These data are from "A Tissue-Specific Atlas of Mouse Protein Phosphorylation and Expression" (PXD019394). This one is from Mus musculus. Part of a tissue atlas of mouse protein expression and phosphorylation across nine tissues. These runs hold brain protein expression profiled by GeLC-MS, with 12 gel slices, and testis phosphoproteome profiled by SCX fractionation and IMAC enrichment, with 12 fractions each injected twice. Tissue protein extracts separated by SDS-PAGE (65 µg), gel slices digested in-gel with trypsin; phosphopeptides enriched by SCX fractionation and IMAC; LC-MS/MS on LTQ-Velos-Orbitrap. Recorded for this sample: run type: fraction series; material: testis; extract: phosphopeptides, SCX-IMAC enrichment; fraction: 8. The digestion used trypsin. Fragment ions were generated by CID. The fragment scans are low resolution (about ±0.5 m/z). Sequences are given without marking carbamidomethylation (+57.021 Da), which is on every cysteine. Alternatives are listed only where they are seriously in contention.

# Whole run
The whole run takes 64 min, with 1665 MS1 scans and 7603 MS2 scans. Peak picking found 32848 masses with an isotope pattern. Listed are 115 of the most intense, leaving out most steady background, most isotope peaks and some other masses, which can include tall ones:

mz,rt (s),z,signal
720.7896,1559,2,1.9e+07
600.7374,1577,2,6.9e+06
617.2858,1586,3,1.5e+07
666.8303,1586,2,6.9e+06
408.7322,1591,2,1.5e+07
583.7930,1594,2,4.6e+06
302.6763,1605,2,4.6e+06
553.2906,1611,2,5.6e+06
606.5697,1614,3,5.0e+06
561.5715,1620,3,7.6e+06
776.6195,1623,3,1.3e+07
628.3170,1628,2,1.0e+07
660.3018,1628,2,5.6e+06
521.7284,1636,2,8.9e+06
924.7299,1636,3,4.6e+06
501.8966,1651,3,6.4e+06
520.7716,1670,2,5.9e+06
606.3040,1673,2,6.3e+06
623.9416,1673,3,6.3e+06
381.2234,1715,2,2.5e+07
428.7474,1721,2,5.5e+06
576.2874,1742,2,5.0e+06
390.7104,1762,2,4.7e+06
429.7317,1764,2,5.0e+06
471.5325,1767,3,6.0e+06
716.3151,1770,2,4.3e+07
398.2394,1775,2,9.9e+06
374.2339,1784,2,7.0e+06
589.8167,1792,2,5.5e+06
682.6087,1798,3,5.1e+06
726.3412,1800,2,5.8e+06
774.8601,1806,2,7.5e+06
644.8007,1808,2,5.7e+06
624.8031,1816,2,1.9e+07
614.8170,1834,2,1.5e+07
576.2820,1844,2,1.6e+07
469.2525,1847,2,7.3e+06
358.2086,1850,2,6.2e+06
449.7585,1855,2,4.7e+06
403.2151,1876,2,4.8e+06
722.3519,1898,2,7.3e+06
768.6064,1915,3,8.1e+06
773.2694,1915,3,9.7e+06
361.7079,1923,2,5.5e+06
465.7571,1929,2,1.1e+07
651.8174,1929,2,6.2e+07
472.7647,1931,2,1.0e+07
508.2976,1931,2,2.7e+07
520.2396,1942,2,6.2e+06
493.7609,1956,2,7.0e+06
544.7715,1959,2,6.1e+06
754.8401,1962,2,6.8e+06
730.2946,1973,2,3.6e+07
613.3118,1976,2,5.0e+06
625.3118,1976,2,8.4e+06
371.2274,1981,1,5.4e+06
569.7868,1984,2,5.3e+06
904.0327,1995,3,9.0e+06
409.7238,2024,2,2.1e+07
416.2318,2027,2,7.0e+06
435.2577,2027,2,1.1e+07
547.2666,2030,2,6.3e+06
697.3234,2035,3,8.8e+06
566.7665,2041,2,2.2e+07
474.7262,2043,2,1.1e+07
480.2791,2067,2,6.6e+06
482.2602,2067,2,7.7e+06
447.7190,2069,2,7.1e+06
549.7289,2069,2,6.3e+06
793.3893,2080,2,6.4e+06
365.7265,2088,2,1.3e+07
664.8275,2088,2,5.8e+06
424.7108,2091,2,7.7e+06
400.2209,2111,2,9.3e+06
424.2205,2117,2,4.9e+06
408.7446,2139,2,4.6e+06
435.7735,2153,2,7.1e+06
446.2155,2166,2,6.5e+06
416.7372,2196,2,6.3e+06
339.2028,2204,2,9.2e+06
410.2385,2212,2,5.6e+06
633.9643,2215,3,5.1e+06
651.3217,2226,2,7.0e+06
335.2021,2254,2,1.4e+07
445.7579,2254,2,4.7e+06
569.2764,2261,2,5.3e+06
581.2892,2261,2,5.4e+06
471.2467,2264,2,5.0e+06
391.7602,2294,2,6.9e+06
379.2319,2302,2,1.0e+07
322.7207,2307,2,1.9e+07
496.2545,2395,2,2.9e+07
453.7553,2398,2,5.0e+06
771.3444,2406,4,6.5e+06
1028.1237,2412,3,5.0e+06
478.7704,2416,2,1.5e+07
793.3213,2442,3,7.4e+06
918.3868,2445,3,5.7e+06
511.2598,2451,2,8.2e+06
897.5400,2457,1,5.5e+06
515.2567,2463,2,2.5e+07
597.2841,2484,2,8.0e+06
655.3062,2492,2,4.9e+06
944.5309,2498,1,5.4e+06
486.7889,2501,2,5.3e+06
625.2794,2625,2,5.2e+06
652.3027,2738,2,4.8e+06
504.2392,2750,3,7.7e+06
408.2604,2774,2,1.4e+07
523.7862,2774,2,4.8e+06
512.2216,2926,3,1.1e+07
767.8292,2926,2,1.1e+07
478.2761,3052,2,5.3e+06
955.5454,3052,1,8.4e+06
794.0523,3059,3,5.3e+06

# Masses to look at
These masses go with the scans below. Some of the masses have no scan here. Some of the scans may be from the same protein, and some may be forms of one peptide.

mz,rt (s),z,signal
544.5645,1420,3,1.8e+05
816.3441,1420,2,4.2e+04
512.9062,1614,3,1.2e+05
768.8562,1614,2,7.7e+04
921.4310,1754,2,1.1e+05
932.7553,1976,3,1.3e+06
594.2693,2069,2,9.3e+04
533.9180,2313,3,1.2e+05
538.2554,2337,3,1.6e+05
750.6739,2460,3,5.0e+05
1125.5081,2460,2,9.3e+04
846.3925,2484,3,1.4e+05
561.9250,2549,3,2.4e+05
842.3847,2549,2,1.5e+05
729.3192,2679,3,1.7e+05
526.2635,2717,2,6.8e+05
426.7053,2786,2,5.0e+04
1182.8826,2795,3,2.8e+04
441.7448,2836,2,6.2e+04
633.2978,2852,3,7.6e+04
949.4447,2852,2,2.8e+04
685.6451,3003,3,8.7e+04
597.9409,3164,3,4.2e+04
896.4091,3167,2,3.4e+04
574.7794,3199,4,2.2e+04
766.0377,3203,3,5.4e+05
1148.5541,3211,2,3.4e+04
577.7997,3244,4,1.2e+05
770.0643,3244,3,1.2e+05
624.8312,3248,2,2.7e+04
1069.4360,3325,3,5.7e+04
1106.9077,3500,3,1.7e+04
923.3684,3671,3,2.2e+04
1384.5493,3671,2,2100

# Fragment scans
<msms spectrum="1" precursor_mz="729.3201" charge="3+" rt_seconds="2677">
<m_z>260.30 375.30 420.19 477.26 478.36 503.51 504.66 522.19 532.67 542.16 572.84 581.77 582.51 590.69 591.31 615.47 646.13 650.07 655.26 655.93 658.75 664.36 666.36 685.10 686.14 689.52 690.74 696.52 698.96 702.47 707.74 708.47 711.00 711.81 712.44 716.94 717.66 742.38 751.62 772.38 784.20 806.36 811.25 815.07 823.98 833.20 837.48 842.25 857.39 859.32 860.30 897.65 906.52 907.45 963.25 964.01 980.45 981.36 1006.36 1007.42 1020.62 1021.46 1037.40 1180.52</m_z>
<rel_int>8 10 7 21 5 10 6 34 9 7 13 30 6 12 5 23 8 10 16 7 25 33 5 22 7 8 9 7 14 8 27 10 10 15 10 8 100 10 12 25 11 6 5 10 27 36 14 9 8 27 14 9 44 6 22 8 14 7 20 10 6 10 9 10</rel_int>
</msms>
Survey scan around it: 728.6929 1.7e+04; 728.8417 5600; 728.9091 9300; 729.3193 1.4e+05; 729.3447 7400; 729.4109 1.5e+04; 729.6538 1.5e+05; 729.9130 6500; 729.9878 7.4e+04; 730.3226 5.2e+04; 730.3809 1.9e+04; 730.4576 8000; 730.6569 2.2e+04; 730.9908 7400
Peak labels:
y4	522.19
y6 +SY	772.38
y7 +S	859.32
y8 +F	1006.36
y11++ +S[+79.9663]SA	666.36
y12++ +T	716.94
y15++ +PSG	837.48
b12	1180.52
b12++	590.69
b13++ +F	664.36
b15++ +SS	751.62
b16++ +Y	833.20
b17++ +F	906.52
b18++ +N	963.25
y19-H3PO4++	980.45
b12-H3PO4++	542.16
b12-H2O++	581.77
b13-H3PO4++	615.47
b13-H2O++	655.26
b14-H3PO4++	658.75
b14-H2O++	698.96
b15-H3PO4++	702.47
b15-H2O++	742.38
b16-H2O++	823.98
b17-H3PO4++	857.39
b14++ or y12-H2O++	707.74
y7 isotope	860.30
y8 isotope	1007.42
Possible peptides:
1. KGETPPSGTS[+79.9663]SAFSSYFNNK: weak
2. KGET[+79.9663]PPSGTSSAFSSYFNNK: very weak
3. KGETPPSGTSS[+79.9663]AFSSYFNNK: very weak
4. KGETPPSGT[+79.9663]SSAFSSYFNNK: very weak
The fragments leave the site open.
From: Disabled homolog 2 (Dab2, P98078)

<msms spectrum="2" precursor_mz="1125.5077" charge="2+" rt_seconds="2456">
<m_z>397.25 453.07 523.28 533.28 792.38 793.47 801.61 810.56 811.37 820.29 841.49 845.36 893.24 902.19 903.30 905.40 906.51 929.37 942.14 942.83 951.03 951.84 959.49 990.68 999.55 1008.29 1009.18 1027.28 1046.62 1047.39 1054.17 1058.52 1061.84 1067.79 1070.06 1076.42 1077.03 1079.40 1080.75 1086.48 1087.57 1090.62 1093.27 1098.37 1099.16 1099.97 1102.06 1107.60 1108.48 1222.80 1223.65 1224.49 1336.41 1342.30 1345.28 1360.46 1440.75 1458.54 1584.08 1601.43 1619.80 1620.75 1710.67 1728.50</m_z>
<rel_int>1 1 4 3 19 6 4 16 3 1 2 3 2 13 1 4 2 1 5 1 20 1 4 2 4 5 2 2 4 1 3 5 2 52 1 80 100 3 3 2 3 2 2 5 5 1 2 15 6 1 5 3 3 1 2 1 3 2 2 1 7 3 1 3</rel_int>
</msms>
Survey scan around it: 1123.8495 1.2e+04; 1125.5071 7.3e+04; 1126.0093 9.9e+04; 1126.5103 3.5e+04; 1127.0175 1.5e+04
Peak labels:
y4	523.28
y7 +PTA	792.38
y8 +L	905.40
y12	1223.65
y16	1619.80
y16++	810.56
y18++ +NS[+79.9663]	951.03
b14	1458.54
y18-H3PO4++	902.19
y19-H3PO4++	959.49
b5-H3PO4	533.28
b9-H3PO4	929.37
b17-NH3	1710.67
precursor-H3PO4++	1076.42
y7 isotope	793.47
y8 isotope	906.51
y12 isotope	1224.49
y16 isotope	1620.75
Possible peptides:
1. SFDNS[+79.9663]PGELGSSSLPTAGYKR: very strong
From: Protein AF-10 (Mllt10, O54826)

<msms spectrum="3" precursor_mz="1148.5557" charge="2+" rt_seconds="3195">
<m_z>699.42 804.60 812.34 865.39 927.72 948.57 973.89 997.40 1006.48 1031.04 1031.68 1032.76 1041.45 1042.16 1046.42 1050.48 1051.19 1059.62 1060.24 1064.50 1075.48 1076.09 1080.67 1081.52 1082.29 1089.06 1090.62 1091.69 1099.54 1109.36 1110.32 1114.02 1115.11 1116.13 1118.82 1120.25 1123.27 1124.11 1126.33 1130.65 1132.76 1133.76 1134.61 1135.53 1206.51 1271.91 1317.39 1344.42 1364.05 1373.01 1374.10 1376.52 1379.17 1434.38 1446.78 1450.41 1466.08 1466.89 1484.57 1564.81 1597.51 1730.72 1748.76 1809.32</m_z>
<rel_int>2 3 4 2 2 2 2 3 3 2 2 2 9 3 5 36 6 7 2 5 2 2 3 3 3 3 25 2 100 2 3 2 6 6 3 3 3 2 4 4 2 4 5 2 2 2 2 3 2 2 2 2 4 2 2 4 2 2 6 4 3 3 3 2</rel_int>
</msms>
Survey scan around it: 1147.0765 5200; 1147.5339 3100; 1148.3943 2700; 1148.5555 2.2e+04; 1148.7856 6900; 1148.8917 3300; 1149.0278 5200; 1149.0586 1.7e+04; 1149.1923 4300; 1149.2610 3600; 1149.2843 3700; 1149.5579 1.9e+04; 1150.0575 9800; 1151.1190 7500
Peak labels:
y7	812.34
y16	1748.76
b13	1484.57
b14 +L	1597.51
y10-H2O	1134.61
y16-H2O	1730.72
b10-H3PO4	1046.42
b10-H2O	1126.33
precursor-H3PO4++	1099.54
Possible peptides:
1. RGS[+79.9663]S[+79.9663]PGSLEIPKDLPDILNK: weak
2. RGSS[+79.9663]PGS[+79.9663]LEIPKDLPDILNK: very weak
3. RGS[+79.9663]SPGS[+79.9663]LEIPKDLPDILNK: very weak
The fragments leave the site open.
From: Ral GTPase-activating protein subunit alpha-1 (Ralgapa1, Q6GYP7)

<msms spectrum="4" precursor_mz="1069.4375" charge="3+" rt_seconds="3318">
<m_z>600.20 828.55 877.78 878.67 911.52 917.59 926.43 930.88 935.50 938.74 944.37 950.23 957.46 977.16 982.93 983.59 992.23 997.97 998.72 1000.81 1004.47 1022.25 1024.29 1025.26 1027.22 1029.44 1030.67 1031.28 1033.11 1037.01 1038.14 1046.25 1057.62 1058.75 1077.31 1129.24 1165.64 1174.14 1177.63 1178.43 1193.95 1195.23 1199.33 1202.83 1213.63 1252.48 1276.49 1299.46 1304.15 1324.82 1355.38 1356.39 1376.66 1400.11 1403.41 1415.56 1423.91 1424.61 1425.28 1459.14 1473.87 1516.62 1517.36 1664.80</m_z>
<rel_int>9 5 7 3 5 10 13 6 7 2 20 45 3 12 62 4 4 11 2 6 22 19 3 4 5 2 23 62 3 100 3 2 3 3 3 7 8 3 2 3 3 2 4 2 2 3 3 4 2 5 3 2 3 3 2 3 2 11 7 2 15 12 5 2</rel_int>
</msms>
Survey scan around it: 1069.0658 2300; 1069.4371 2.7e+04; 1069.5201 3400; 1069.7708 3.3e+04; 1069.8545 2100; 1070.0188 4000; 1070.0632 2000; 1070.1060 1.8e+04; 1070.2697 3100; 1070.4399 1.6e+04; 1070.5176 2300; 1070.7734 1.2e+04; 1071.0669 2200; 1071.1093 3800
Peak labels:
y9	1199.33
y9++	600.20
y15++	926.43
y24++	1473.87
y24+++	982.93
b17++	1004.47
b24++	1459.14
b25++ +D	1516.62
y7-NH3	944.37
y15-H2O++	917.59
y16-H3PO4++	957.46
b10-H2O	1177.63
y24-H3PO4+++ or y23+++	950.23
y24-H2O+++ or y24-NH3+++	977.16
y24-H3PO4++ or a12	1424.61
precursor-H3PO4+++	1037.01
Possible peptides:
1. FLPSLFFSQQCPGTS[+79.9663]DDS[+79.9663]ADERDRDR: moderate
2. FLPSLFFSQQCPGT[+79.9663]SDDS[+79.9663]ADERDRDR: very weak
The fragments leave the site open.
From: Paired amphipathic helix protein Sin3b (Sin3b, Q62141)

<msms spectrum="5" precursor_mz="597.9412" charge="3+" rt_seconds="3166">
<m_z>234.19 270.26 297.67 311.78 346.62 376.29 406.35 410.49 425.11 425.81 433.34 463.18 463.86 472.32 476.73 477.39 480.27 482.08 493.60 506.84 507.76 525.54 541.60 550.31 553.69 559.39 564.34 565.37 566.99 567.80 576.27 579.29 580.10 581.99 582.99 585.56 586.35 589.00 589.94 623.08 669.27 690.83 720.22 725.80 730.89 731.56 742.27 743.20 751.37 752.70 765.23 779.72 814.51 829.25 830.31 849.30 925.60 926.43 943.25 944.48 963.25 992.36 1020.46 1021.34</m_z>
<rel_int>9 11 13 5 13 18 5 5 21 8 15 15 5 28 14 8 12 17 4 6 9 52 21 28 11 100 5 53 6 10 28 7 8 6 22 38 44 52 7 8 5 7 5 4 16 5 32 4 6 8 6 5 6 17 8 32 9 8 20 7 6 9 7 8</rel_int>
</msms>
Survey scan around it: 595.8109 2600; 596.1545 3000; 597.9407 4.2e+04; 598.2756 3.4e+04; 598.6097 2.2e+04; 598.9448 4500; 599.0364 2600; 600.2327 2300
Peak labels:
y2 +SK	234.19
y4 +FV	480.27
y6 +FD	742.27
y7 +S	829.25
y8 +N	943.25
y8++	472.32
y10++ +PE	585.56
b2 +RI	270.26
b4 +S[+79.9663]W	623.08
b5 +P	720.22
b6 +E	849.30
b6++	425.11
b7 +N	963.25
b7++	482.08
b8++ +S	525.54
b12++	779.72
y10-H2O++	576.27
b5-H3PO4++	311.78
b6-H3PO4	751.37
b6-H3PO4++	376.29
b7-H3PO4++	433.34
b8-H3PO4++	476.73
b9-H3PO4++	550.31
y4-NH3 or y8-H2O++	463.18
precursor-H3PO4+++	565.37
y6 isotope	743.20
y7 isotope	830.31
Possible peptides:
1. RIS[+79.9663]WPENSFDFVSK: very strong
From: Serine hydrolase-like protein (Serhl, Q9EPB5)

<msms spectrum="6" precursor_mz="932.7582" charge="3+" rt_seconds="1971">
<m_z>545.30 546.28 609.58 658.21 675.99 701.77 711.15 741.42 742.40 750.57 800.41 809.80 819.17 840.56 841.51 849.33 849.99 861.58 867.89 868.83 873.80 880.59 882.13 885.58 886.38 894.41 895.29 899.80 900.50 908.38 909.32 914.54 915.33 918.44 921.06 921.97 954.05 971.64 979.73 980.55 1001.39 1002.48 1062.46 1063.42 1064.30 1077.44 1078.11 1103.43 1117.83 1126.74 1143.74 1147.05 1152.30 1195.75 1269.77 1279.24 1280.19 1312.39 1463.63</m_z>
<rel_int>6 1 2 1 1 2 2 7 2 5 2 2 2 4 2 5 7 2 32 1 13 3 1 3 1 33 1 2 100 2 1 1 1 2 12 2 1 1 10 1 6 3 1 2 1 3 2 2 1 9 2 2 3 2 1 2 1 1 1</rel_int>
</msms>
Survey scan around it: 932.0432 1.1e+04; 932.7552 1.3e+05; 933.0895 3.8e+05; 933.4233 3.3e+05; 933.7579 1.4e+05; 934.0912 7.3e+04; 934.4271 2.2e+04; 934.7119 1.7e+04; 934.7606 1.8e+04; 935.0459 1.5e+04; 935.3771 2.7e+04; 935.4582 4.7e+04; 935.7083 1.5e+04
Peak labels:
y5	545.30
y14++	750.57
y16++ +PT	849.33
y21++	1152.30
y22++ +S	1195.75
b16++	867.89
b21++	1126.74
b10-H3PO4	1001.39
b16-H3PO4++	819.17
b19-H3PO4++	979.73
precursor-H3PO4+++	900.50
y5 isotope	546.28
b10-H3PO4 isotope	1002.48
Possible peptides:
1. TGTFSPQRGS[+79.9663]PTPSPRPGS[+79.9663]PVPGSER: weak
2. TGTFS[+79.9663]PQRGSPTPSPRPGS[+79.9663]PVPGSER: very weak
3. TGTFSPQRGSPT[+79.9663]PSPRPGS[+79.9663]PVPGSER: very weak
The fragments leave the site open.
From: GAS2-like protein 1 (Gas2l1, Q8JZP9)

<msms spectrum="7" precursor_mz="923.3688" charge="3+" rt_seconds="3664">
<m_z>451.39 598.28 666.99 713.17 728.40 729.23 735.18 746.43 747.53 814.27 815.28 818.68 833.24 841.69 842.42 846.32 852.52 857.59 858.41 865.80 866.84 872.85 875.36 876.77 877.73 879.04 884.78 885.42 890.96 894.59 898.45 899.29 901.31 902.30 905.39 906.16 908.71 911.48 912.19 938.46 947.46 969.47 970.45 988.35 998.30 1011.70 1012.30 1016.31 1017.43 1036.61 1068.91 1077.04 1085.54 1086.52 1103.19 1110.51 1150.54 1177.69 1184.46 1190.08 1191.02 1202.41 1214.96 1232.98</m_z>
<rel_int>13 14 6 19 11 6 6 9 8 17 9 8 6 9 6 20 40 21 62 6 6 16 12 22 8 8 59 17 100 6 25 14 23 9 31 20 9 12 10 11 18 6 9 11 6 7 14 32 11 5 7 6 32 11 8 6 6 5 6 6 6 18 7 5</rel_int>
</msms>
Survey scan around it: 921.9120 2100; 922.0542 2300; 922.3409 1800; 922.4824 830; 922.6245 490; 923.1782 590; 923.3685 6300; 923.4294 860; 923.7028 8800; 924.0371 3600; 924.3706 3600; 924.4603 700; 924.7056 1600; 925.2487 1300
Peak labels:
y4	598.28
y5 +D	713.17
y6 +T	814.27
y7 +S	901.31
y8 +D	1016.31
y10 +GE	1202.41
y13++ +S[+79.9663]S[+79.9663]E	833.24
y15++ +LD	947.46
y16++ +E	1012.30
y17++ +F	1085.54
b6	746.43
b7 +E	875.36
b8 +L	988.35
b14++	876.77
b20++	1232.98
y8-H2O	998.30
y14-H3PO4++	841.69
y15-H3PO4++	898.45
b6-H2O	728.40
b7-NH3	858.41
b8-H2O	970.45
b15-H3PO4++	885.42
b19-H3PO4++	1110.51
precursor-H3PO4+++	890.96
y6 isotope	815.28
y7 isotope	902.30
y8 isotope	1017.43
Possible peptides:
1. ELKDLFELDS[+79.9663]S[+79.9663]EGEDSTDFFER: very strong
From: Nucleolar complex protein 2 homolog (Noc2l, Q9WV70)

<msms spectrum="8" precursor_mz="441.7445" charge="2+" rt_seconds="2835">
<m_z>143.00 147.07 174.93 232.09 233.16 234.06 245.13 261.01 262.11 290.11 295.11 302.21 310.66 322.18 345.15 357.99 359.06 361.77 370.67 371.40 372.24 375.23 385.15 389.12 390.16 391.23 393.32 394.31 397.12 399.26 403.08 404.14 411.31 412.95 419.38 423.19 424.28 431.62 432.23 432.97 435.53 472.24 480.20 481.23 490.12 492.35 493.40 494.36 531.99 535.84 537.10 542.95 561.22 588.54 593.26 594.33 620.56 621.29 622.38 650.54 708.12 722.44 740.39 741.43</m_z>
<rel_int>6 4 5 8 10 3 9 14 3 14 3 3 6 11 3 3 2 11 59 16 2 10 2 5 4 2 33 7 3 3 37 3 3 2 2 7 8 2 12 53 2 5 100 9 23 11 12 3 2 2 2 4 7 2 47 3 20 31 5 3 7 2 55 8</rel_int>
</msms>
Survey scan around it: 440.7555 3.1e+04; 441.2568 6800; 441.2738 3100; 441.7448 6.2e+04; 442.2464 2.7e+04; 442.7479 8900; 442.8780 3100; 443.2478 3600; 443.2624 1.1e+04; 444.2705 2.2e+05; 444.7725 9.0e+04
Peak labels:
y2 +FR	322.18
y3 +A	393.32
y4 +S	480.20
y5 +L	593.26
y6 +F	740.39
y6++	370.67
b2 +AA	143.00
b3 +F	290.11
b4 +L	403.08
b5 +S	490.12
b6 +A	561.22
y6-H2O	722.44
y6-H2O++	361.77
b4-H2O	385.15
b5-H2O	472.24
a4 or y3-H2O	375.23
precursor-H2O++	432.97
y3 isotope	394.31
b4 isotope	404.14
y4 isotope	481.23
y5 isotope	594.33
y6 isotope	741.43
Possible peptides:
1. AAFLSAFR: very strong
From: Adenosine deaminase domain-containing protein 2 (Adad2, Q9D5P4)

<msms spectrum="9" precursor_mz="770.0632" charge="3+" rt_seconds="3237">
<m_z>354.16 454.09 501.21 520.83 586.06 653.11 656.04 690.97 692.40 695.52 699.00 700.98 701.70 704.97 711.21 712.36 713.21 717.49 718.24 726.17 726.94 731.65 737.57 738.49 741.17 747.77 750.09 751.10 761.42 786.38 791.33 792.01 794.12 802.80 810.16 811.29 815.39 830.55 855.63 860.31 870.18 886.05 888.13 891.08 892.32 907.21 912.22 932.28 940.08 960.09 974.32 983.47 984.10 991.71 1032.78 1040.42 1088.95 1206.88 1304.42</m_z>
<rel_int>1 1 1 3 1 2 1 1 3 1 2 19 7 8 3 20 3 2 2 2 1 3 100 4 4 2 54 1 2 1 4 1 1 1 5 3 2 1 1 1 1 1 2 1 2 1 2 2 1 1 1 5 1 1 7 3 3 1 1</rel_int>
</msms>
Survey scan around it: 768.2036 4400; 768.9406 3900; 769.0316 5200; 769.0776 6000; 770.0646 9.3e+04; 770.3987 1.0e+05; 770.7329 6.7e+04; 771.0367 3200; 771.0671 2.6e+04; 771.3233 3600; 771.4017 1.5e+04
Peak labels:
y6	717.49
y9++ +PLL	520.83
y13++	750.09
y19++	1088.95
b7	810.16
y12-H2O++	692.40
y13-H3PO4++	700.98
y18-H3PO4++	983.47
b7-H3PO4	712.36
b14-H3PO4++	747.77
b17-H3PO4++	912.22
precursor-H3PO4+++	737.57
b7-H3PO4 isotope	713.21
b7 isotope	811.29
Possible peptides:
1. MLGQKAT[+79.9663]PPPS[+79.9663]PLLSELLKK: very strong
From: Bromodomain-containing protein 8 (Brd8, Q8R3B7)

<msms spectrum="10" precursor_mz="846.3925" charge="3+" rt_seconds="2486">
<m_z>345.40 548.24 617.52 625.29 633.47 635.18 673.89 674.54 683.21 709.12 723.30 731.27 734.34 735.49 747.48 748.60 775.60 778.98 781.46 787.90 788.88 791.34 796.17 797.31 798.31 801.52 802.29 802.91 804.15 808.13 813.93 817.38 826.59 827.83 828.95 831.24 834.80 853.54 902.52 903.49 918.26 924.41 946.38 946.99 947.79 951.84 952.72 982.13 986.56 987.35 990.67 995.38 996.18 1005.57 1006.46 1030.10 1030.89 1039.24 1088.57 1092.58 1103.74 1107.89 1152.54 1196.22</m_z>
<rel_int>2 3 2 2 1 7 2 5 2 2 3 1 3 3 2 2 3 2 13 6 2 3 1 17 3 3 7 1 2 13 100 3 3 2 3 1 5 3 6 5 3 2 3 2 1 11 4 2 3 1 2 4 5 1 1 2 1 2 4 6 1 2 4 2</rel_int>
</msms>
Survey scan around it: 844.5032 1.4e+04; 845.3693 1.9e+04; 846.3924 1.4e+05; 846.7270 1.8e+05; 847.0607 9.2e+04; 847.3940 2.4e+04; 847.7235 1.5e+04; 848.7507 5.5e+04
Peak labels:
y5	548.24
y6 +S	635.18
y7 +V	734.34
y11	1092.58
y16++	817.38
b12++	723.30
b16++	902.52
b17++ +V	951.84
b18++ +S	995.38
b20++ +SV	1088.57
b21++ +Q	1152.54
b22++ +S	1196.22
b12-H3PO4++	674.54
b15-H3PO4++	797.31
b16-H3PO4++	853.54
precursor-H3PO4+++	813.93
Possible peptides:
1. S[+79.9663]RGVS[+79.9663]QEKDGQISSAIVSSVQSK: strong
From: Splicing factor, suppressor of white-apricot homolog (Sfswap, Q3USH5)

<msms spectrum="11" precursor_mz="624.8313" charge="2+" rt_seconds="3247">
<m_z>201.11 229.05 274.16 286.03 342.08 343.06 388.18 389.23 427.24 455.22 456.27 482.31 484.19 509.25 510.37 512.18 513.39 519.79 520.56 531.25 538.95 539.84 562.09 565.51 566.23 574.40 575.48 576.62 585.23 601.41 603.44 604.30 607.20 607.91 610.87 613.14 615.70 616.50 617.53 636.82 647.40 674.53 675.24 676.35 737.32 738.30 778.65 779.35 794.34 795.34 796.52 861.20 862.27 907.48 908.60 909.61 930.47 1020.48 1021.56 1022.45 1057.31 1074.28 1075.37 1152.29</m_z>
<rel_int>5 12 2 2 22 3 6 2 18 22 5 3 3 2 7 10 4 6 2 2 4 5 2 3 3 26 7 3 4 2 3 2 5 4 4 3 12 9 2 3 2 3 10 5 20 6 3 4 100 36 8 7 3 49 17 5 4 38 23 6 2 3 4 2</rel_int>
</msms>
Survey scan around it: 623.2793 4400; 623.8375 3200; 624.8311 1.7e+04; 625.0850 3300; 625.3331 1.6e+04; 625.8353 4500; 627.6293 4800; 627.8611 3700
Peak labels:
y2 +VR	274.16
y3 +N	388.18
y4 +W	574.40
y5 +Y	737.32
y6 +G	794.34
y7 +L	907.48
y8 +I	1020.48
b2 +PM	229.05
b3 +I	342.08
b4 +L	455.22
b5 +G	512.18
b6 +Y	675.24
a2	201.11
a4	427.24
precursor-H2O++	615.70
b4 isotope	456.27
y4 isotope	575.48
b6 isotope	676.35
y5 isotope	738.30
y6 isotope	795.34
y7 isotope	908.60
y8 isotope	1021.56
Possible peptides:
1. PMILGYWNVR: very strong
From: Glutathione S-transferase Mu 1 (Gstm1, P10649)

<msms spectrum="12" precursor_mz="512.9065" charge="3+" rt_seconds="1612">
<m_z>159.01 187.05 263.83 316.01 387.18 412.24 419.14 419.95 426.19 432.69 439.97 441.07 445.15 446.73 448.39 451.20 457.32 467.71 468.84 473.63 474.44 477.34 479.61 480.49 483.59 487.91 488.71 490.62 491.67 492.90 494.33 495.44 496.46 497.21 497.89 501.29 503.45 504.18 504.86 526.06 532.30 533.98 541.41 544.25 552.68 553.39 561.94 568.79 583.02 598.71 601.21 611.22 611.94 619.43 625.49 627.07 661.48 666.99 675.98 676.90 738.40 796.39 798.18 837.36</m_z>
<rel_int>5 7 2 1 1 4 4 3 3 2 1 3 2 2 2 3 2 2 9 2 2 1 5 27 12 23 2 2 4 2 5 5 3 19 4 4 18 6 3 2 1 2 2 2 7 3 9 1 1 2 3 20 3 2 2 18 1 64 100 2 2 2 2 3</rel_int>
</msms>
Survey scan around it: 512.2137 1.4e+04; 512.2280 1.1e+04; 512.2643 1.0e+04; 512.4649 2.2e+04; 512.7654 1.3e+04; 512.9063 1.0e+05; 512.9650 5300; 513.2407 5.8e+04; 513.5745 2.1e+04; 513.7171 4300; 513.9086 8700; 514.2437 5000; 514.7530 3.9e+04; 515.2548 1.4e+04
Peak labels:
y8++	468.84
y9++ +G	497.21
y10++ +E	561.94
y11++ +V	611.22
y12++ +E	675.98
b2 +SV	187.05
b6	601.21
y12-H3PO4++	627.07
y12-H2O++	666.99
b10-H3PO4++	491.67
precursor-H3PO4+++	480.49
Possible peptides:
1. SVEVEGPSKS[+79.9663]PQGR: strong
2. SVEVEGPS[+79.9663]KSPQGR: very weak
The fragments leave the site open.
From: ORC ubiquitin ligase 1 (Obi1, Q8K2Y0)

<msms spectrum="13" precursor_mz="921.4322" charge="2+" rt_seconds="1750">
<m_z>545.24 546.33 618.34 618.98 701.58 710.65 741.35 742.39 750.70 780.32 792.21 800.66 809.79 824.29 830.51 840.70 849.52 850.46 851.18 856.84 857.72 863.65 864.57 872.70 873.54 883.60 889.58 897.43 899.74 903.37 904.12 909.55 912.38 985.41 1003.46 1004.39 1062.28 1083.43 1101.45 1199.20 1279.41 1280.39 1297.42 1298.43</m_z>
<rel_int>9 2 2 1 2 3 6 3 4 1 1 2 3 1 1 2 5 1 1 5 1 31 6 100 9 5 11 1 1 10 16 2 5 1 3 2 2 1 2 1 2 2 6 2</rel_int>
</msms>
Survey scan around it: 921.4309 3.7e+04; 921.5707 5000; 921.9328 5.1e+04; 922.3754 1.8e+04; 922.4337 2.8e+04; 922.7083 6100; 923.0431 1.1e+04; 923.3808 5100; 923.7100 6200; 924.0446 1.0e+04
Peak labels:
y5	545.24
y7 +PV	741.35
b11-H3PO4	1003.46
b13-H2O	1279.41
precursor-H3PO4++	872.70
precursor-H2O++	912.38
y5 isotope	546.33
y7 isotope	742.39
b11-H3PO4 isotope	1004.39
b13-H2O isotope	1280.39
Possible peptides:
1. GSPTPSPRPGS[+79.9663]PVPGSER: moderate
2. GSPTPS[+79.9663]PRPGSPVPGSER: very weak
The fragments leave the site open.
From: GAS2-like protein 1 (Gas2l1, Q8JZP9)

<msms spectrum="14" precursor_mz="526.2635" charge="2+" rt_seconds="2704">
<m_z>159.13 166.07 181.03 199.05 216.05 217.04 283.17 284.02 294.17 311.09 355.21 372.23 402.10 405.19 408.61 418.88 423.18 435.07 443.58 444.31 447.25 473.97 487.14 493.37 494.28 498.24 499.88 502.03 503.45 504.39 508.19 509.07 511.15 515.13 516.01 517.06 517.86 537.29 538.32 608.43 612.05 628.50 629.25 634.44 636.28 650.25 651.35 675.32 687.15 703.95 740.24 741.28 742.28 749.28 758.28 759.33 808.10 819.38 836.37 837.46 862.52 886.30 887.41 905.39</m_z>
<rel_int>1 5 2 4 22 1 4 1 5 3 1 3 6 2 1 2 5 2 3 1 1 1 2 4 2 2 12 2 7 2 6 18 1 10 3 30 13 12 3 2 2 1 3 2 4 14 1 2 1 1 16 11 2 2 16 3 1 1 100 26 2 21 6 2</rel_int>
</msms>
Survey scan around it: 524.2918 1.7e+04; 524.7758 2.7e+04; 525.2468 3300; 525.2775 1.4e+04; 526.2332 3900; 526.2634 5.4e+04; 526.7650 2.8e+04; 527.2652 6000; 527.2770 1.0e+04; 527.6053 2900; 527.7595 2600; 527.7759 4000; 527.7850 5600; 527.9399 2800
Peak labels:
y1 +F	166.07
y2 +K	294.17
y3 +E	423.18
y4 +N	537.29
y5 +L	650.25
y6 +W	836.37
y6++	418.88
b2 +SQ	216.05
b3 +W	402.10
b4 +L	515.13
b5 +N	629.25
b6 +E	758.28
b7 +K	886.30
y3-H2O	405.19
b2-NH3	199.05
b6-H2O	740.24
precursor-H2O++	517.06
b4 isotope	516.01
y4 isotope	538.32
y5 isotope	651.35
b6 isotope	759.33
y6 isotope	837.46
b7 isotope	887.41
Possible peptides:
1. SQWLNEKF: very strong
From: Glutathione S-transferase Mu 1 (Gstm1, P10649) (or a close relative)

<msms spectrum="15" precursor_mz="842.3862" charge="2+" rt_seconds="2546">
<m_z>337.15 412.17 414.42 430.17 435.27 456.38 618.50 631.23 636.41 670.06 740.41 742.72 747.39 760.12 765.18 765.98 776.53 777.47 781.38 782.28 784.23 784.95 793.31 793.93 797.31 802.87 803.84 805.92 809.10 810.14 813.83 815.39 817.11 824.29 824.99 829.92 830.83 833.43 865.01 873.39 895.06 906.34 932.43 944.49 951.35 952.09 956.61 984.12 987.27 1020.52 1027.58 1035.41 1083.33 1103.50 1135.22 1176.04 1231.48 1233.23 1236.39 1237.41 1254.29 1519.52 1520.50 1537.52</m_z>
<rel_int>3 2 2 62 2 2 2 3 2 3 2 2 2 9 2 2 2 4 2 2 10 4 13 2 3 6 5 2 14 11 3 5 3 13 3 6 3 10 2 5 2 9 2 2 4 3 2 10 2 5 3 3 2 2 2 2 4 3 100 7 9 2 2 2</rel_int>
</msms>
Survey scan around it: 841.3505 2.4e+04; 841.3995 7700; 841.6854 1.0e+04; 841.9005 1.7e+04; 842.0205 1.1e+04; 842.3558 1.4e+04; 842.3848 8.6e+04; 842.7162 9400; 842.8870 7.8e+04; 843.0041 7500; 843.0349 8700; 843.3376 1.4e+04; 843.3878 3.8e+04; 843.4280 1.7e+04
Peak labels:
y4	430.17
y8	906.34
y9 +E	1035.41
y11 +PV	1231.48
b10	1254.29
y4-H2O	412.17
b5-H2O	631.23
b6-H2O	760.12
b7-H2O	873.39
b10-H2O	1236.39
b13-H2O	1519.52
y7 or b7-H3PO4	793.31
precursor-H2O++	833.43
Possible peptides:
1. ERS[+79.9663]PVELFTDPGEK: very strong
From: RIKEN cDNA 1700013H16 gene (1700013H16Rik, Q9DAC5)

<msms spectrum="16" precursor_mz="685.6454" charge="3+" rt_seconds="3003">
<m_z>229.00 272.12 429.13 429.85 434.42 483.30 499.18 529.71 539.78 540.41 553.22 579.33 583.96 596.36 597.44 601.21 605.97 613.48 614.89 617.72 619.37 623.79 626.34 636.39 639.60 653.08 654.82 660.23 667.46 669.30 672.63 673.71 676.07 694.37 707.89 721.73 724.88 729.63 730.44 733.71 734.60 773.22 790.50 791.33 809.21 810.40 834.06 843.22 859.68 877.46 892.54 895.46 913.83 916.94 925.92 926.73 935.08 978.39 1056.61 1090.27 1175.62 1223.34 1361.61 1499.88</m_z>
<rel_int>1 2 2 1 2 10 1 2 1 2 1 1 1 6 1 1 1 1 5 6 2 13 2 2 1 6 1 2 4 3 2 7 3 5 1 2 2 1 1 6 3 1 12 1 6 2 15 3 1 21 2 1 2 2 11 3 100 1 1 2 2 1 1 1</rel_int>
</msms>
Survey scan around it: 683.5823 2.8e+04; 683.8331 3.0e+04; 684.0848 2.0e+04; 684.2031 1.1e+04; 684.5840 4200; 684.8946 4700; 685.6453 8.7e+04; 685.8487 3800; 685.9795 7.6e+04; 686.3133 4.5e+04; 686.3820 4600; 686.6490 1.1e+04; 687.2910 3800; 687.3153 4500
Peak labels:
y2 +PR	272.12
y6	694.37
y7 +D	809.21
y8++ +R	483.30
y12++	733.71
y13++ +L	790.50
y14++ +S	834.06
y15++ +S	877.46
y16++ +D	935.08
b10	1090.27
y12-H2O++	724.88
y16-H2O++	925.92
b11-H2O++	614.89
b16-H3PO4++	843.22
b11++ or y16+++	623.79
precursor-H3PO4+++	653.08
y7 isotope	810.40
Possible peptides:
1. SVDSSLCDLLRDPSAS[+79.9663]PR: strong
2. SVDSSLCDLLRDPS[+79.9663]ASPR: very weak
The fragments leave the site open.
From: Rho guanine nucleotide exchange factor 10 (Arhgef10, Q8C033)

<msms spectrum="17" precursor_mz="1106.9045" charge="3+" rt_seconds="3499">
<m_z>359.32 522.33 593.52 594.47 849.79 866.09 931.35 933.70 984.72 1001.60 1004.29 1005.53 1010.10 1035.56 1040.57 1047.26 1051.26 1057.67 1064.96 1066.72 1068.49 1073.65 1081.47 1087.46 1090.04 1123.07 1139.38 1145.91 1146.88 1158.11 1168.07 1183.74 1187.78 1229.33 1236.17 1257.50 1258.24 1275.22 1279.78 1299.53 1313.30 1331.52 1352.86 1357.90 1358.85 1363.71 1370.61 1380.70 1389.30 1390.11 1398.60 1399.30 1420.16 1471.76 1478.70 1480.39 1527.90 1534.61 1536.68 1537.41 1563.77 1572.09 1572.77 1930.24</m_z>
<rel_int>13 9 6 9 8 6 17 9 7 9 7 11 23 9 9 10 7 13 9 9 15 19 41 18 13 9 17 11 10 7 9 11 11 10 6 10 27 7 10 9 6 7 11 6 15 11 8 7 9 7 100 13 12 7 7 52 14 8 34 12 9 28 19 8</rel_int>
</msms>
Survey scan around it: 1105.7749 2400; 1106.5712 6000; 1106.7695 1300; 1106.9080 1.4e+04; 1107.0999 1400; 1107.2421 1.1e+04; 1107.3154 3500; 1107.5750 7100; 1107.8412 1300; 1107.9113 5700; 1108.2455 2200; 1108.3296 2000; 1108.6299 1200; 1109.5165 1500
Peak labels:
y3 +LAR	359.32
y4 +Y	522.33
y5 +A	593.52
y10	1040.57
y12 +MQ	1299.53
y13 +V	1398.60
y19++	984.72
b21++	1010.10
b23++ +MQ	1139.38
b30++	1480.39
b32++ +LA	1572.09
y13-H2O	1380.70
b22-H2O++	1066.72
b31-H2O++	1527.90
b16 or b31++	1536.68
b32-NH3++ or b32-H2O++	1563.77
Possible peptides:
1. AALSAGKVPPETIDSVIVGNVMQSSSDAAYLAR isolated at M+1: strong
From: 3-ketoacyl-CoA thiolase, mitochondrial (Acaa2, Q8BWT1)

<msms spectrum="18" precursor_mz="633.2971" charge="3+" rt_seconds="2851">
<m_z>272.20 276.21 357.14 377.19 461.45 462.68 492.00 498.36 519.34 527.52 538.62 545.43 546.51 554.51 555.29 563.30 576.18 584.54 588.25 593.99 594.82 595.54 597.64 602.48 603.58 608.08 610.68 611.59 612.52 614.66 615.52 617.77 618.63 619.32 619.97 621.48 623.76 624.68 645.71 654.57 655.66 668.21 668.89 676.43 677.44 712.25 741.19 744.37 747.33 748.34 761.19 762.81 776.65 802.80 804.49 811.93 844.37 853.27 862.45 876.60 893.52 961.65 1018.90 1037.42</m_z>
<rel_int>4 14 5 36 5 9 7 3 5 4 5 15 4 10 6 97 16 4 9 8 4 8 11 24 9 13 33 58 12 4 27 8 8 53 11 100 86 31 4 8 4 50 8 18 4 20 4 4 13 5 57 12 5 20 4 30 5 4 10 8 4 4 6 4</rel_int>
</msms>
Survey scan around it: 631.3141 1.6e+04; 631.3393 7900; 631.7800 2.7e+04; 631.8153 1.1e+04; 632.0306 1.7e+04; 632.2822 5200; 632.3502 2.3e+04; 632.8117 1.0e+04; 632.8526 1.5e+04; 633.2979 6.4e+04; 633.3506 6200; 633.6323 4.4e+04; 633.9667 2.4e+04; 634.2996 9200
Peak labels:
y2 +TR	276.21
y3 +T	377.19
y4 +W	563.30
y5 +L	676.43
y7 +EA	876.60
b9	893.52
b11++ +EE	576.18
b12++ +A	611.59
b13++ +L	668.21
b14++ +W	761.19
b15++ +T	811.93
b16++ +T	862.45
b10-H3PO4++	462.68
b11-H3PO4++	527.52
b13-H3PO4++	619.32
b14-H3PO4++	712.25
b15-H3PO4++	762.81
b15-H2O++	802.80
y6 or b7-H2O	747.33
y5 isotope	677.44
Possible peptides:
1. ARAAS[+79.9663]LDGAEEALWTTR: very strong
From: Long-chain-fatty-acid--CoA ligase ACSBG1 (Acsbg1, Q99PU5)

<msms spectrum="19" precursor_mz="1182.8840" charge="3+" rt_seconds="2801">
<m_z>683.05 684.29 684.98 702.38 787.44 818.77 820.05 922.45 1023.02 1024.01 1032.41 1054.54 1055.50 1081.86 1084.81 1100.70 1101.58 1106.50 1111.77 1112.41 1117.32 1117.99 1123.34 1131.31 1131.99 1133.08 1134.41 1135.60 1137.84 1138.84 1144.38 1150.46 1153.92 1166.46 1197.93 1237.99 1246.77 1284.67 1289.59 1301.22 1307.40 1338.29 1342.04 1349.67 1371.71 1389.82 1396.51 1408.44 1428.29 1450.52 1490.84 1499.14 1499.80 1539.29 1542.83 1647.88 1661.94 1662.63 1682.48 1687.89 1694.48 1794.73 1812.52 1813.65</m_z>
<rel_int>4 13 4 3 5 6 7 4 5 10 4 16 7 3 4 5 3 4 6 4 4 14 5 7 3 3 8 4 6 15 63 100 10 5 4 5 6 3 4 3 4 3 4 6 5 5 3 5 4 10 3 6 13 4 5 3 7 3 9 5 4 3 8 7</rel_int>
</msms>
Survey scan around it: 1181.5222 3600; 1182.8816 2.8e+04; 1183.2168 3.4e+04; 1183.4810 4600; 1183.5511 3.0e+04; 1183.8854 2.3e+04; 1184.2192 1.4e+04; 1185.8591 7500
Peak labels:
y9	1054.54
y12++ +PTD	684.29
y28++	1539.29
y31++ +GTS	1661.94
b22++	1138.84
b32+++	1134.41
y12-H2O	1349.67
y21-H3PO4++	1117.99
b24-H3PO4++	1197.93
b25-H3PO4++	1246.77
precursor-H3PO4+++	1150.46
y9 isotope	1055.50
Possible peptides:
1. HSGTSPQAS[+79.9663]PALLTEEGS[+79.9663]PTAPTDPILKPEETK: weak
2. HSGTSPQASPALLT[+79.9663]EEGS[+79.9663]PTAPTDPILKPEETK: very weak
3. HSGTS[+79.9663]PQASPALLTEEGS[+79.9663]PTAPTDPILKPEETK: very weak
4. HSGTSPQAS[+79.9663]PALLT[+79.9663]EEGSPTAPTDPILKPEETK: very weak
The fragments leave the site open.
From: Serine/threonine-protein kinase LMTK2 (Lmtk2, Q3TYD6), if the peptide is right

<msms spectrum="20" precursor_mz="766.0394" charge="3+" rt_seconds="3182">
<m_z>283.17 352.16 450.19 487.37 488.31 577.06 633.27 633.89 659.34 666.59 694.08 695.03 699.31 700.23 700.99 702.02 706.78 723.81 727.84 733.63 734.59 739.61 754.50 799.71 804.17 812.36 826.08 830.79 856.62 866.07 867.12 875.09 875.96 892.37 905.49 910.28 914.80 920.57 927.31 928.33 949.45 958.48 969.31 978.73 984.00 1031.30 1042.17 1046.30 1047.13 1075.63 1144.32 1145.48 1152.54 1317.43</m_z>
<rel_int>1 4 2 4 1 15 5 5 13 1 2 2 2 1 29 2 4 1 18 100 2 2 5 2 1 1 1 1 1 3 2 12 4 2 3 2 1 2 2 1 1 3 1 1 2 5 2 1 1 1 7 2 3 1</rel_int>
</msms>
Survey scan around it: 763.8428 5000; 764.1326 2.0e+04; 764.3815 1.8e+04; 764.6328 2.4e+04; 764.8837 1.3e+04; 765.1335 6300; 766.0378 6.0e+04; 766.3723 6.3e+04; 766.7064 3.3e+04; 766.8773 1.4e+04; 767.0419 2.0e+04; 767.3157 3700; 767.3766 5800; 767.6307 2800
Peak labels:
y4	487.37
y8	927.31
y10 +PK	1152.54
y10++	577.06
y11++ +I	633.27
y13++ +LE	754.50
y16++ +PGS	875.09
y17++ +S[+79.9663]	958.48
y18+++ +S[+79.9663]	695.03
b9	1031.30
b10 +I	1144.32
b16++	905.49
y16-H2O++	866.07
b4-H3PO4	450.19
b13-H3PO4++	694.08
precursor-H3PO4+++	733.63
y4 isotope	488.31
y8 isotope	928.33
b10 isotope	1145.48
Possible peptides:
1. RGS[+79.9663]S[+79.9663]PGSLEIPKDLPDILNK: strong
From: Ral GTPase-activating protein subunit alpha-1 (Ralgapa1, Q6GYP7)

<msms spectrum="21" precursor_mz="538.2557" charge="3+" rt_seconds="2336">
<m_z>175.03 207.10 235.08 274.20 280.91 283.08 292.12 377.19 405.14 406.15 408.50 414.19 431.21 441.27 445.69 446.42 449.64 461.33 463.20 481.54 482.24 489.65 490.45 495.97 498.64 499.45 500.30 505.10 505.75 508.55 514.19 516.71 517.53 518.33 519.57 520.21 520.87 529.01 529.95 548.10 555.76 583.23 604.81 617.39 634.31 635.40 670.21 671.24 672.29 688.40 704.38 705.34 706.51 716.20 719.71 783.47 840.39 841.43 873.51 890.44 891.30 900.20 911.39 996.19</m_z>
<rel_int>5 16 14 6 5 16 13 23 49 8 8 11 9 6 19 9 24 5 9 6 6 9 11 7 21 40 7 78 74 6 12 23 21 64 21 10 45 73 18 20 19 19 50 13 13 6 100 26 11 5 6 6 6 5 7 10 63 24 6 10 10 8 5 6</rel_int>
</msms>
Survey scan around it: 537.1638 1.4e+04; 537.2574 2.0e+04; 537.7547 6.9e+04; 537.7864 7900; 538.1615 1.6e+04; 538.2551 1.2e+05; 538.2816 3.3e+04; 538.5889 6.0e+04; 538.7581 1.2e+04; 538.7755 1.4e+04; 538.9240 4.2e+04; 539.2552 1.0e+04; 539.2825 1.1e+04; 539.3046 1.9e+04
Peak labels:
y1 +R	175.03
y2 +V	274.20
y3 +M	405.14
y4 +L	518.33
y5 +V	617.39
y6 +A	688.40
b7++	463.20
b8 +A	996.19
b8++	498.64
b9++ +V	548.10
b10++ +L	604.81
b11++ +M	670.21
b12++ +V	719.71
y9-H2O++	529.01
b4-H3PO4	441.27
b7-H3PO4++	414.19
b8-H3PO4++	449.64
b8-H2O++	489.65
b9-H3PO4++	499.45
b10-H3PO4++	555.76
precursor-H3PO4+++	505.75
y3 isotope	406.15
Possible peptides:
1. S[+79.9663]QSREEQAVLMVR: moderate
2. SQS[+79.9663]REEQAVLMVR: very weak
The fragments leave the site open.
From: GAS2-like protein 1 (Gas2l1, Q8JZP9)

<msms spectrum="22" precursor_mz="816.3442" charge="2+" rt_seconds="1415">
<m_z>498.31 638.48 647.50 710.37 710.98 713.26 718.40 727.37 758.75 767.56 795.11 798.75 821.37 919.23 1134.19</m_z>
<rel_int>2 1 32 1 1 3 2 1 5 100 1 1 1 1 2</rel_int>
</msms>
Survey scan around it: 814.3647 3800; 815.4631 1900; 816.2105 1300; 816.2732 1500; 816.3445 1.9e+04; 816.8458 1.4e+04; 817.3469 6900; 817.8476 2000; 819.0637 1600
Peak labels:
y4	498.31
y6 +SQ	713.26
y11++	647.50
b9	919.23
b11 +SQ	1134.19
b9-H3PO4	821.37
precursor-H3PO4++	767.56
Possible peptides:
1. GGGS[+79.9663]PPRDDSQPPER: strong
From: Transcription factor IIIB 90 kDa subunit (Brf1, Q8CFK2)

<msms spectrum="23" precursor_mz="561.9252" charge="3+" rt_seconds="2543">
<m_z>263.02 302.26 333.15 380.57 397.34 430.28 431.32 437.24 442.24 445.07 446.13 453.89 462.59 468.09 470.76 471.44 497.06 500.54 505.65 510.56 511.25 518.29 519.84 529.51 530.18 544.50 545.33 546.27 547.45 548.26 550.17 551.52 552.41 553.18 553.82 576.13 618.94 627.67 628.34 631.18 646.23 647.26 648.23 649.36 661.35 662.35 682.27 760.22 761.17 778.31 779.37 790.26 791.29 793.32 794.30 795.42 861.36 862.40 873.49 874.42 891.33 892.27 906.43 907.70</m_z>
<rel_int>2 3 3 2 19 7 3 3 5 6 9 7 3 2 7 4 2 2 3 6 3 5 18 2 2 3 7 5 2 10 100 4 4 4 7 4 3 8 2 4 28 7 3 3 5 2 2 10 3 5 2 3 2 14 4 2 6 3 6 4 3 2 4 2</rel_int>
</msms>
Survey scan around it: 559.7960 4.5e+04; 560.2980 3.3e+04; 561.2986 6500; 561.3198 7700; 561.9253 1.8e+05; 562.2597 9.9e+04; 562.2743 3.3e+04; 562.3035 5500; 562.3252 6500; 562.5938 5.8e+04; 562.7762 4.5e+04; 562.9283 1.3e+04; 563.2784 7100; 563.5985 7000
Peak labels:
y3 +GEK	333.15
y4 +P	430.28
y5 +D	545.33
y6 +T	646.23
y7 +F	793.32
y8 +L	906.43
b4	550.17
b6 +VE	778.31
b7 +L	891.33
b7++	446.13
b8++ +F	519.84
b8-H3PO4++	470.76
y7++ or b7-H3PO4++	397.34
b10++ or b11-H3PO4++	627.67
b6-H2O or b13-H2O++	760.22
y6 isotope	647.26
b6 isotope	779.37
y7 isotope	794.30
b7 isotope	892.27
Possible peptides:
1. ERS[+79.9663]PVELFTDPGEK: very strong
From: RIKEN cDNA 1700013H16 gene (1700013H16Rik, Q9DAC5)

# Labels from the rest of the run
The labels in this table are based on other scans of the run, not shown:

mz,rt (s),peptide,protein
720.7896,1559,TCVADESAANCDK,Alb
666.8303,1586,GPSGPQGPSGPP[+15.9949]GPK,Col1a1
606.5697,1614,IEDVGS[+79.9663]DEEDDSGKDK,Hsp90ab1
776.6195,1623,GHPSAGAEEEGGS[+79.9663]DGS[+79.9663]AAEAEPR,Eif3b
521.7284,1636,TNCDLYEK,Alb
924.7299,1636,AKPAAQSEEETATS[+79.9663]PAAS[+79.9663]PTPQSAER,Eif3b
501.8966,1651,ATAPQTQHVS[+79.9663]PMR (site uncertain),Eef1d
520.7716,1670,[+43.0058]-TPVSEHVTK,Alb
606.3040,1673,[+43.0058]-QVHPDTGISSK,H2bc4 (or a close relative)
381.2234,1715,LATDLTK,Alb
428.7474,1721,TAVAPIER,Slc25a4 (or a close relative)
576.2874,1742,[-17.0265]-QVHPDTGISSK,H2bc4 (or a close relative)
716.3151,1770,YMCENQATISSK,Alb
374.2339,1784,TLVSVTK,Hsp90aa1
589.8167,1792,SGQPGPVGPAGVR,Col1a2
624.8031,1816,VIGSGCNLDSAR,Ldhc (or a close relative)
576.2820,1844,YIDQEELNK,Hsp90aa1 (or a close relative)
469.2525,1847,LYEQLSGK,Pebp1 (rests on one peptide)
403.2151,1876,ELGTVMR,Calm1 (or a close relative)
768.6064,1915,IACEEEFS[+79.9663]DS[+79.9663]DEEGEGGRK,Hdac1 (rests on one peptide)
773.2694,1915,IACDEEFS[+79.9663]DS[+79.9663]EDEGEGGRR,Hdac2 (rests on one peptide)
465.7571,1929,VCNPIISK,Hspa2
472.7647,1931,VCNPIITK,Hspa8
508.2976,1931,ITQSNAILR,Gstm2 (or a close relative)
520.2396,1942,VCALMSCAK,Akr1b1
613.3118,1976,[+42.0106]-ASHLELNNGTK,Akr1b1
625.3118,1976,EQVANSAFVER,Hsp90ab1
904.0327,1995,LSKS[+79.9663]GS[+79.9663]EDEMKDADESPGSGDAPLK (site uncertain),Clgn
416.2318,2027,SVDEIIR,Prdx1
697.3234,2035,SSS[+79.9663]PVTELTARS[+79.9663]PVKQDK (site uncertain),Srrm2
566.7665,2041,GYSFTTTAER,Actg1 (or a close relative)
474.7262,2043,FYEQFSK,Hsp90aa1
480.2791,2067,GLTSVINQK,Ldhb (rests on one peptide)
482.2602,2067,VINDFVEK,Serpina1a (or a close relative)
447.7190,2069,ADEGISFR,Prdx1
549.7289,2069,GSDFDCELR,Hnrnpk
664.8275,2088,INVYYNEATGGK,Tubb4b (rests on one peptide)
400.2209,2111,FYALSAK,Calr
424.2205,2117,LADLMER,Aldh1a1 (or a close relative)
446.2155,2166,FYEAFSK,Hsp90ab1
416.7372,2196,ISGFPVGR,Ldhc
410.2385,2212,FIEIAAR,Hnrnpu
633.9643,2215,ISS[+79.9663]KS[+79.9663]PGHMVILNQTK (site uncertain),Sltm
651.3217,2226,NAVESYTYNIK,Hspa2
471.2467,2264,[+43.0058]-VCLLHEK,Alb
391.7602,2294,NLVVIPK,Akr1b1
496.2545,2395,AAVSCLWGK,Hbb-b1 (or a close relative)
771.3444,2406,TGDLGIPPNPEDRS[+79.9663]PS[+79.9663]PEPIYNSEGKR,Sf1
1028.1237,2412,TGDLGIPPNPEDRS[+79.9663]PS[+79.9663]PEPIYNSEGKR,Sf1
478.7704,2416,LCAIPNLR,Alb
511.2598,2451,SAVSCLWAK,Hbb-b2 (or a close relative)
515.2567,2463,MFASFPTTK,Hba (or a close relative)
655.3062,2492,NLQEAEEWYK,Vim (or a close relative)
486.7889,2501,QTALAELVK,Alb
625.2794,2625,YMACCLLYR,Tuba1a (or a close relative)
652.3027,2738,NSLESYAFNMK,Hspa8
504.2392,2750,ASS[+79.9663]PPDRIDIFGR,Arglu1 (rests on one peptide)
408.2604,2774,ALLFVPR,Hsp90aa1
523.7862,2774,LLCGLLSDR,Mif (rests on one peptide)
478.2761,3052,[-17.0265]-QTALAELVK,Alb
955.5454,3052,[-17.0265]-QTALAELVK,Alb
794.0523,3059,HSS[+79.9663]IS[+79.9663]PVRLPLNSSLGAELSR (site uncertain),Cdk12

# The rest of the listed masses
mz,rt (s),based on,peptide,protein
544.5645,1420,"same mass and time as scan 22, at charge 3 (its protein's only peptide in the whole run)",GGGS[+79.9663]PPRDDSQPPER,Brf1 (rests on one peptide)
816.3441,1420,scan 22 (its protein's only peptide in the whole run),GGGS[+79.9663]PPRDDSQPPER,Brf1 (rests on one peptide)
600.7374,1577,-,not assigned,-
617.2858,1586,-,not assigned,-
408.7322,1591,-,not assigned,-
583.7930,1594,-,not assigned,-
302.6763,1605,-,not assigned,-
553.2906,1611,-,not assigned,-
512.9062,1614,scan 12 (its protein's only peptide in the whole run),SVEVEGPSKS[+79.9663]PQGR (site uncertain),Obi1 (rests on one peptide)
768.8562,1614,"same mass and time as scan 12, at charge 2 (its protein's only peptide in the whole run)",SVEVEGPSKS[+79.9663]PQGR (site uncertain),Obi1 (rests on one peptide)
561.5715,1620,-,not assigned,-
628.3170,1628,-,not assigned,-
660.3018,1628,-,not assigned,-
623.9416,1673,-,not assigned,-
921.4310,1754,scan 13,GSPTPSPRPGS[+79.9663]PVPGSER (site uncertain),Gas2l1
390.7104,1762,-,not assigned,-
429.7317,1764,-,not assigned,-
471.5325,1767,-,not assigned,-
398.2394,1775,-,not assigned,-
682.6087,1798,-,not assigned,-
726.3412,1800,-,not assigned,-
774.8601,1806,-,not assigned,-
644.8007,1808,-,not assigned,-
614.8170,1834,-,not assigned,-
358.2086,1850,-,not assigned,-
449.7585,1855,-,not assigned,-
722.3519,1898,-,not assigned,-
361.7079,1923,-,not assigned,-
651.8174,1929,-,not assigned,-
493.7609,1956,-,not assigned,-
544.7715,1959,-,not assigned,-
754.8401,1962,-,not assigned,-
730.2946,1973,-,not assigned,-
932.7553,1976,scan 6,TGTFSPQRGS[+79.9663]PTPSPRPGS[+79.9663]PVPGSER (site uncertain),Gas2l1
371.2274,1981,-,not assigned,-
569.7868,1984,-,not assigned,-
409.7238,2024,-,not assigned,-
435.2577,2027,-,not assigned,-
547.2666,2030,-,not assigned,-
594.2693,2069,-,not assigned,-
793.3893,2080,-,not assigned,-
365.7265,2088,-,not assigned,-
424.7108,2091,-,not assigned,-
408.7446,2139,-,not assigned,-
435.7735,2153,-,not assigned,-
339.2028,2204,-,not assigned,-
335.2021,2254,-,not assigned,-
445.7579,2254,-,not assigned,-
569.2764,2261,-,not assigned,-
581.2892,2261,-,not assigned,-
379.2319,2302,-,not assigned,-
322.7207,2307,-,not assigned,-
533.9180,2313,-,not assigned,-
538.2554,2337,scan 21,S[+79.9663]QSREEQAVLMVR (site uncertain),Gas2l1
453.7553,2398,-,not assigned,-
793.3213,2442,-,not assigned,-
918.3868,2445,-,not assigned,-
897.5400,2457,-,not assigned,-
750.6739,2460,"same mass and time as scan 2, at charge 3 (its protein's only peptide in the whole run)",SFDNS[+79.9663]PGELGSSSLPTAGYKR,Mllt10 (rests on one peptide)
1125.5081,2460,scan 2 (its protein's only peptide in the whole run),SFDNS[+79.9663]PGELGSSSLPTAGYKR,Mllt10 (rests on one peptide)
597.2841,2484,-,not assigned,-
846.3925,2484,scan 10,S[+79.9663]RGVS[+79.9663]QEKDGQISSAIVSSVQSK,Sfswap
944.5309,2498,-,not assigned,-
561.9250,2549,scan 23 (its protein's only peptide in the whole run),ERS[+79.9663]PVELFTDPGEK,RIKEN cDNA 1700013H16 gene (Q9DAC5) (rests on one peptide)
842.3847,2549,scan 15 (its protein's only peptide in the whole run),ERS[+79.9663]PVELFTDPGEK,RIKEN cDNA 1700013H16 gene (Q9DAC5) (rests on one peptide)
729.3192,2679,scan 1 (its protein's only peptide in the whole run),KGETPPSGTS[+79.9663]SAFSSYFNNK (site uncertain),Dab2 (rests on one peptide)
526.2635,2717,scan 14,SQWLNEKF,Gstm1 (or a close relative)
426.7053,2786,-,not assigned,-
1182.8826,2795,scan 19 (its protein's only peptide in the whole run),HSGTSPQAS[+79.9663]PALLTEEGS[+79.9663]PTAPTDPILKPEETK (only a guess),"Lmtk2, if the peptide is right (rests on one peptide)"
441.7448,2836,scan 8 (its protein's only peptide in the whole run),AAFLSAFR,Adad2 (rests on one peptide)
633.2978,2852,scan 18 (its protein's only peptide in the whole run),ARAAS[+79.9663]LDGAEEALWTTR,Acsbg1 (rests on one peptide)
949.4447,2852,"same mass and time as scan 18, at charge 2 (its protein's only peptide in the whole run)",ARAAS[+79.9663]LDGAEEALWTTR,Acsbg1 (rests on one peptide)
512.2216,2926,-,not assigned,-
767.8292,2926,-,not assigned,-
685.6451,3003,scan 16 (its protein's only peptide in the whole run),SVDSSLCDLLRDPSAS[+79.9663]PR (site uncertain),Arhgef10 (rests on one peptide)
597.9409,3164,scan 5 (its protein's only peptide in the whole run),RIS[+79.9663]WPENSFDFVSK,Serhl (rests on one peptide)
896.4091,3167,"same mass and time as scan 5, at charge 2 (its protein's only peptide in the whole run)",RIS[+79.9663]WPENSFDFVSK,Serhl (rests on one peptide)
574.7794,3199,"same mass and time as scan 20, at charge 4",RGS[+79.9663]S[+79.9663]PGSLEIPKDLPDILNK,Ralgapa1
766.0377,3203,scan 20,RGS[+79.9663]S[+79.9663]PGSLEIPKDLPDILNK,Ralgapa1
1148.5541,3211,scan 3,RGS[+79.9663]S[+79.9663]PGSLEIPKDLPDILNK (site uncertain),Ralgapa1
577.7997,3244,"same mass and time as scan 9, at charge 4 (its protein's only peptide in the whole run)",MLGQKAT[+79.9663]PPPS[+79.9663]PLLSELLKK,Brd8 (rests on one peptide)
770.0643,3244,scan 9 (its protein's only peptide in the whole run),MLGQKAT[+79.9663]PPPS[+79.9663]PLLSELLKK,Brd8 (rests on one peptide)
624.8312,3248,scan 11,PMILGYWNVR,Gstm1
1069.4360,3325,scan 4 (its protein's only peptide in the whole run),FLPSLFFSQQCPGTS[+79.9663]DDS[+79.9663]ADERDRDR (site uncertain),Sin3b (rests on one peptide)
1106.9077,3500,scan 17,AALSAGKVPPETIDSVIVGNVMQSSSDAAYLAR isolated at M+1,Acaa2
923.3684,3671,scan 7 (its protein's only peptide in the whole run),ELKDLFELDS[+79.9663]S[+79.9663]EGEDSTDFFER,Noc2l (rests on one peptide)
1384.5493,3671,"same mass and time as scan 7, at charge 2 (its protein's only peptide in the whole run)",ELKDLFELDS[+79.9663]S[+79.9663]EGEDSTDFFER,Noc2l (rests on one peptide)

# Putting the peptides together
- Scans 6, 13 and 21: 3 peptides of GAS2-like protein 1 (Gas2l1, Q8JZP9). These scans cover residues 288-313 and 436-448 of its 678 residues.
- Scans 11 and 14: 2 peptides of Glutathione S-transferase Mu 1 (Gstm1, P10649). These scans cover residues 2-11 and 44-51 of its 218 residues. 1 of the peptides could also come from a close relative.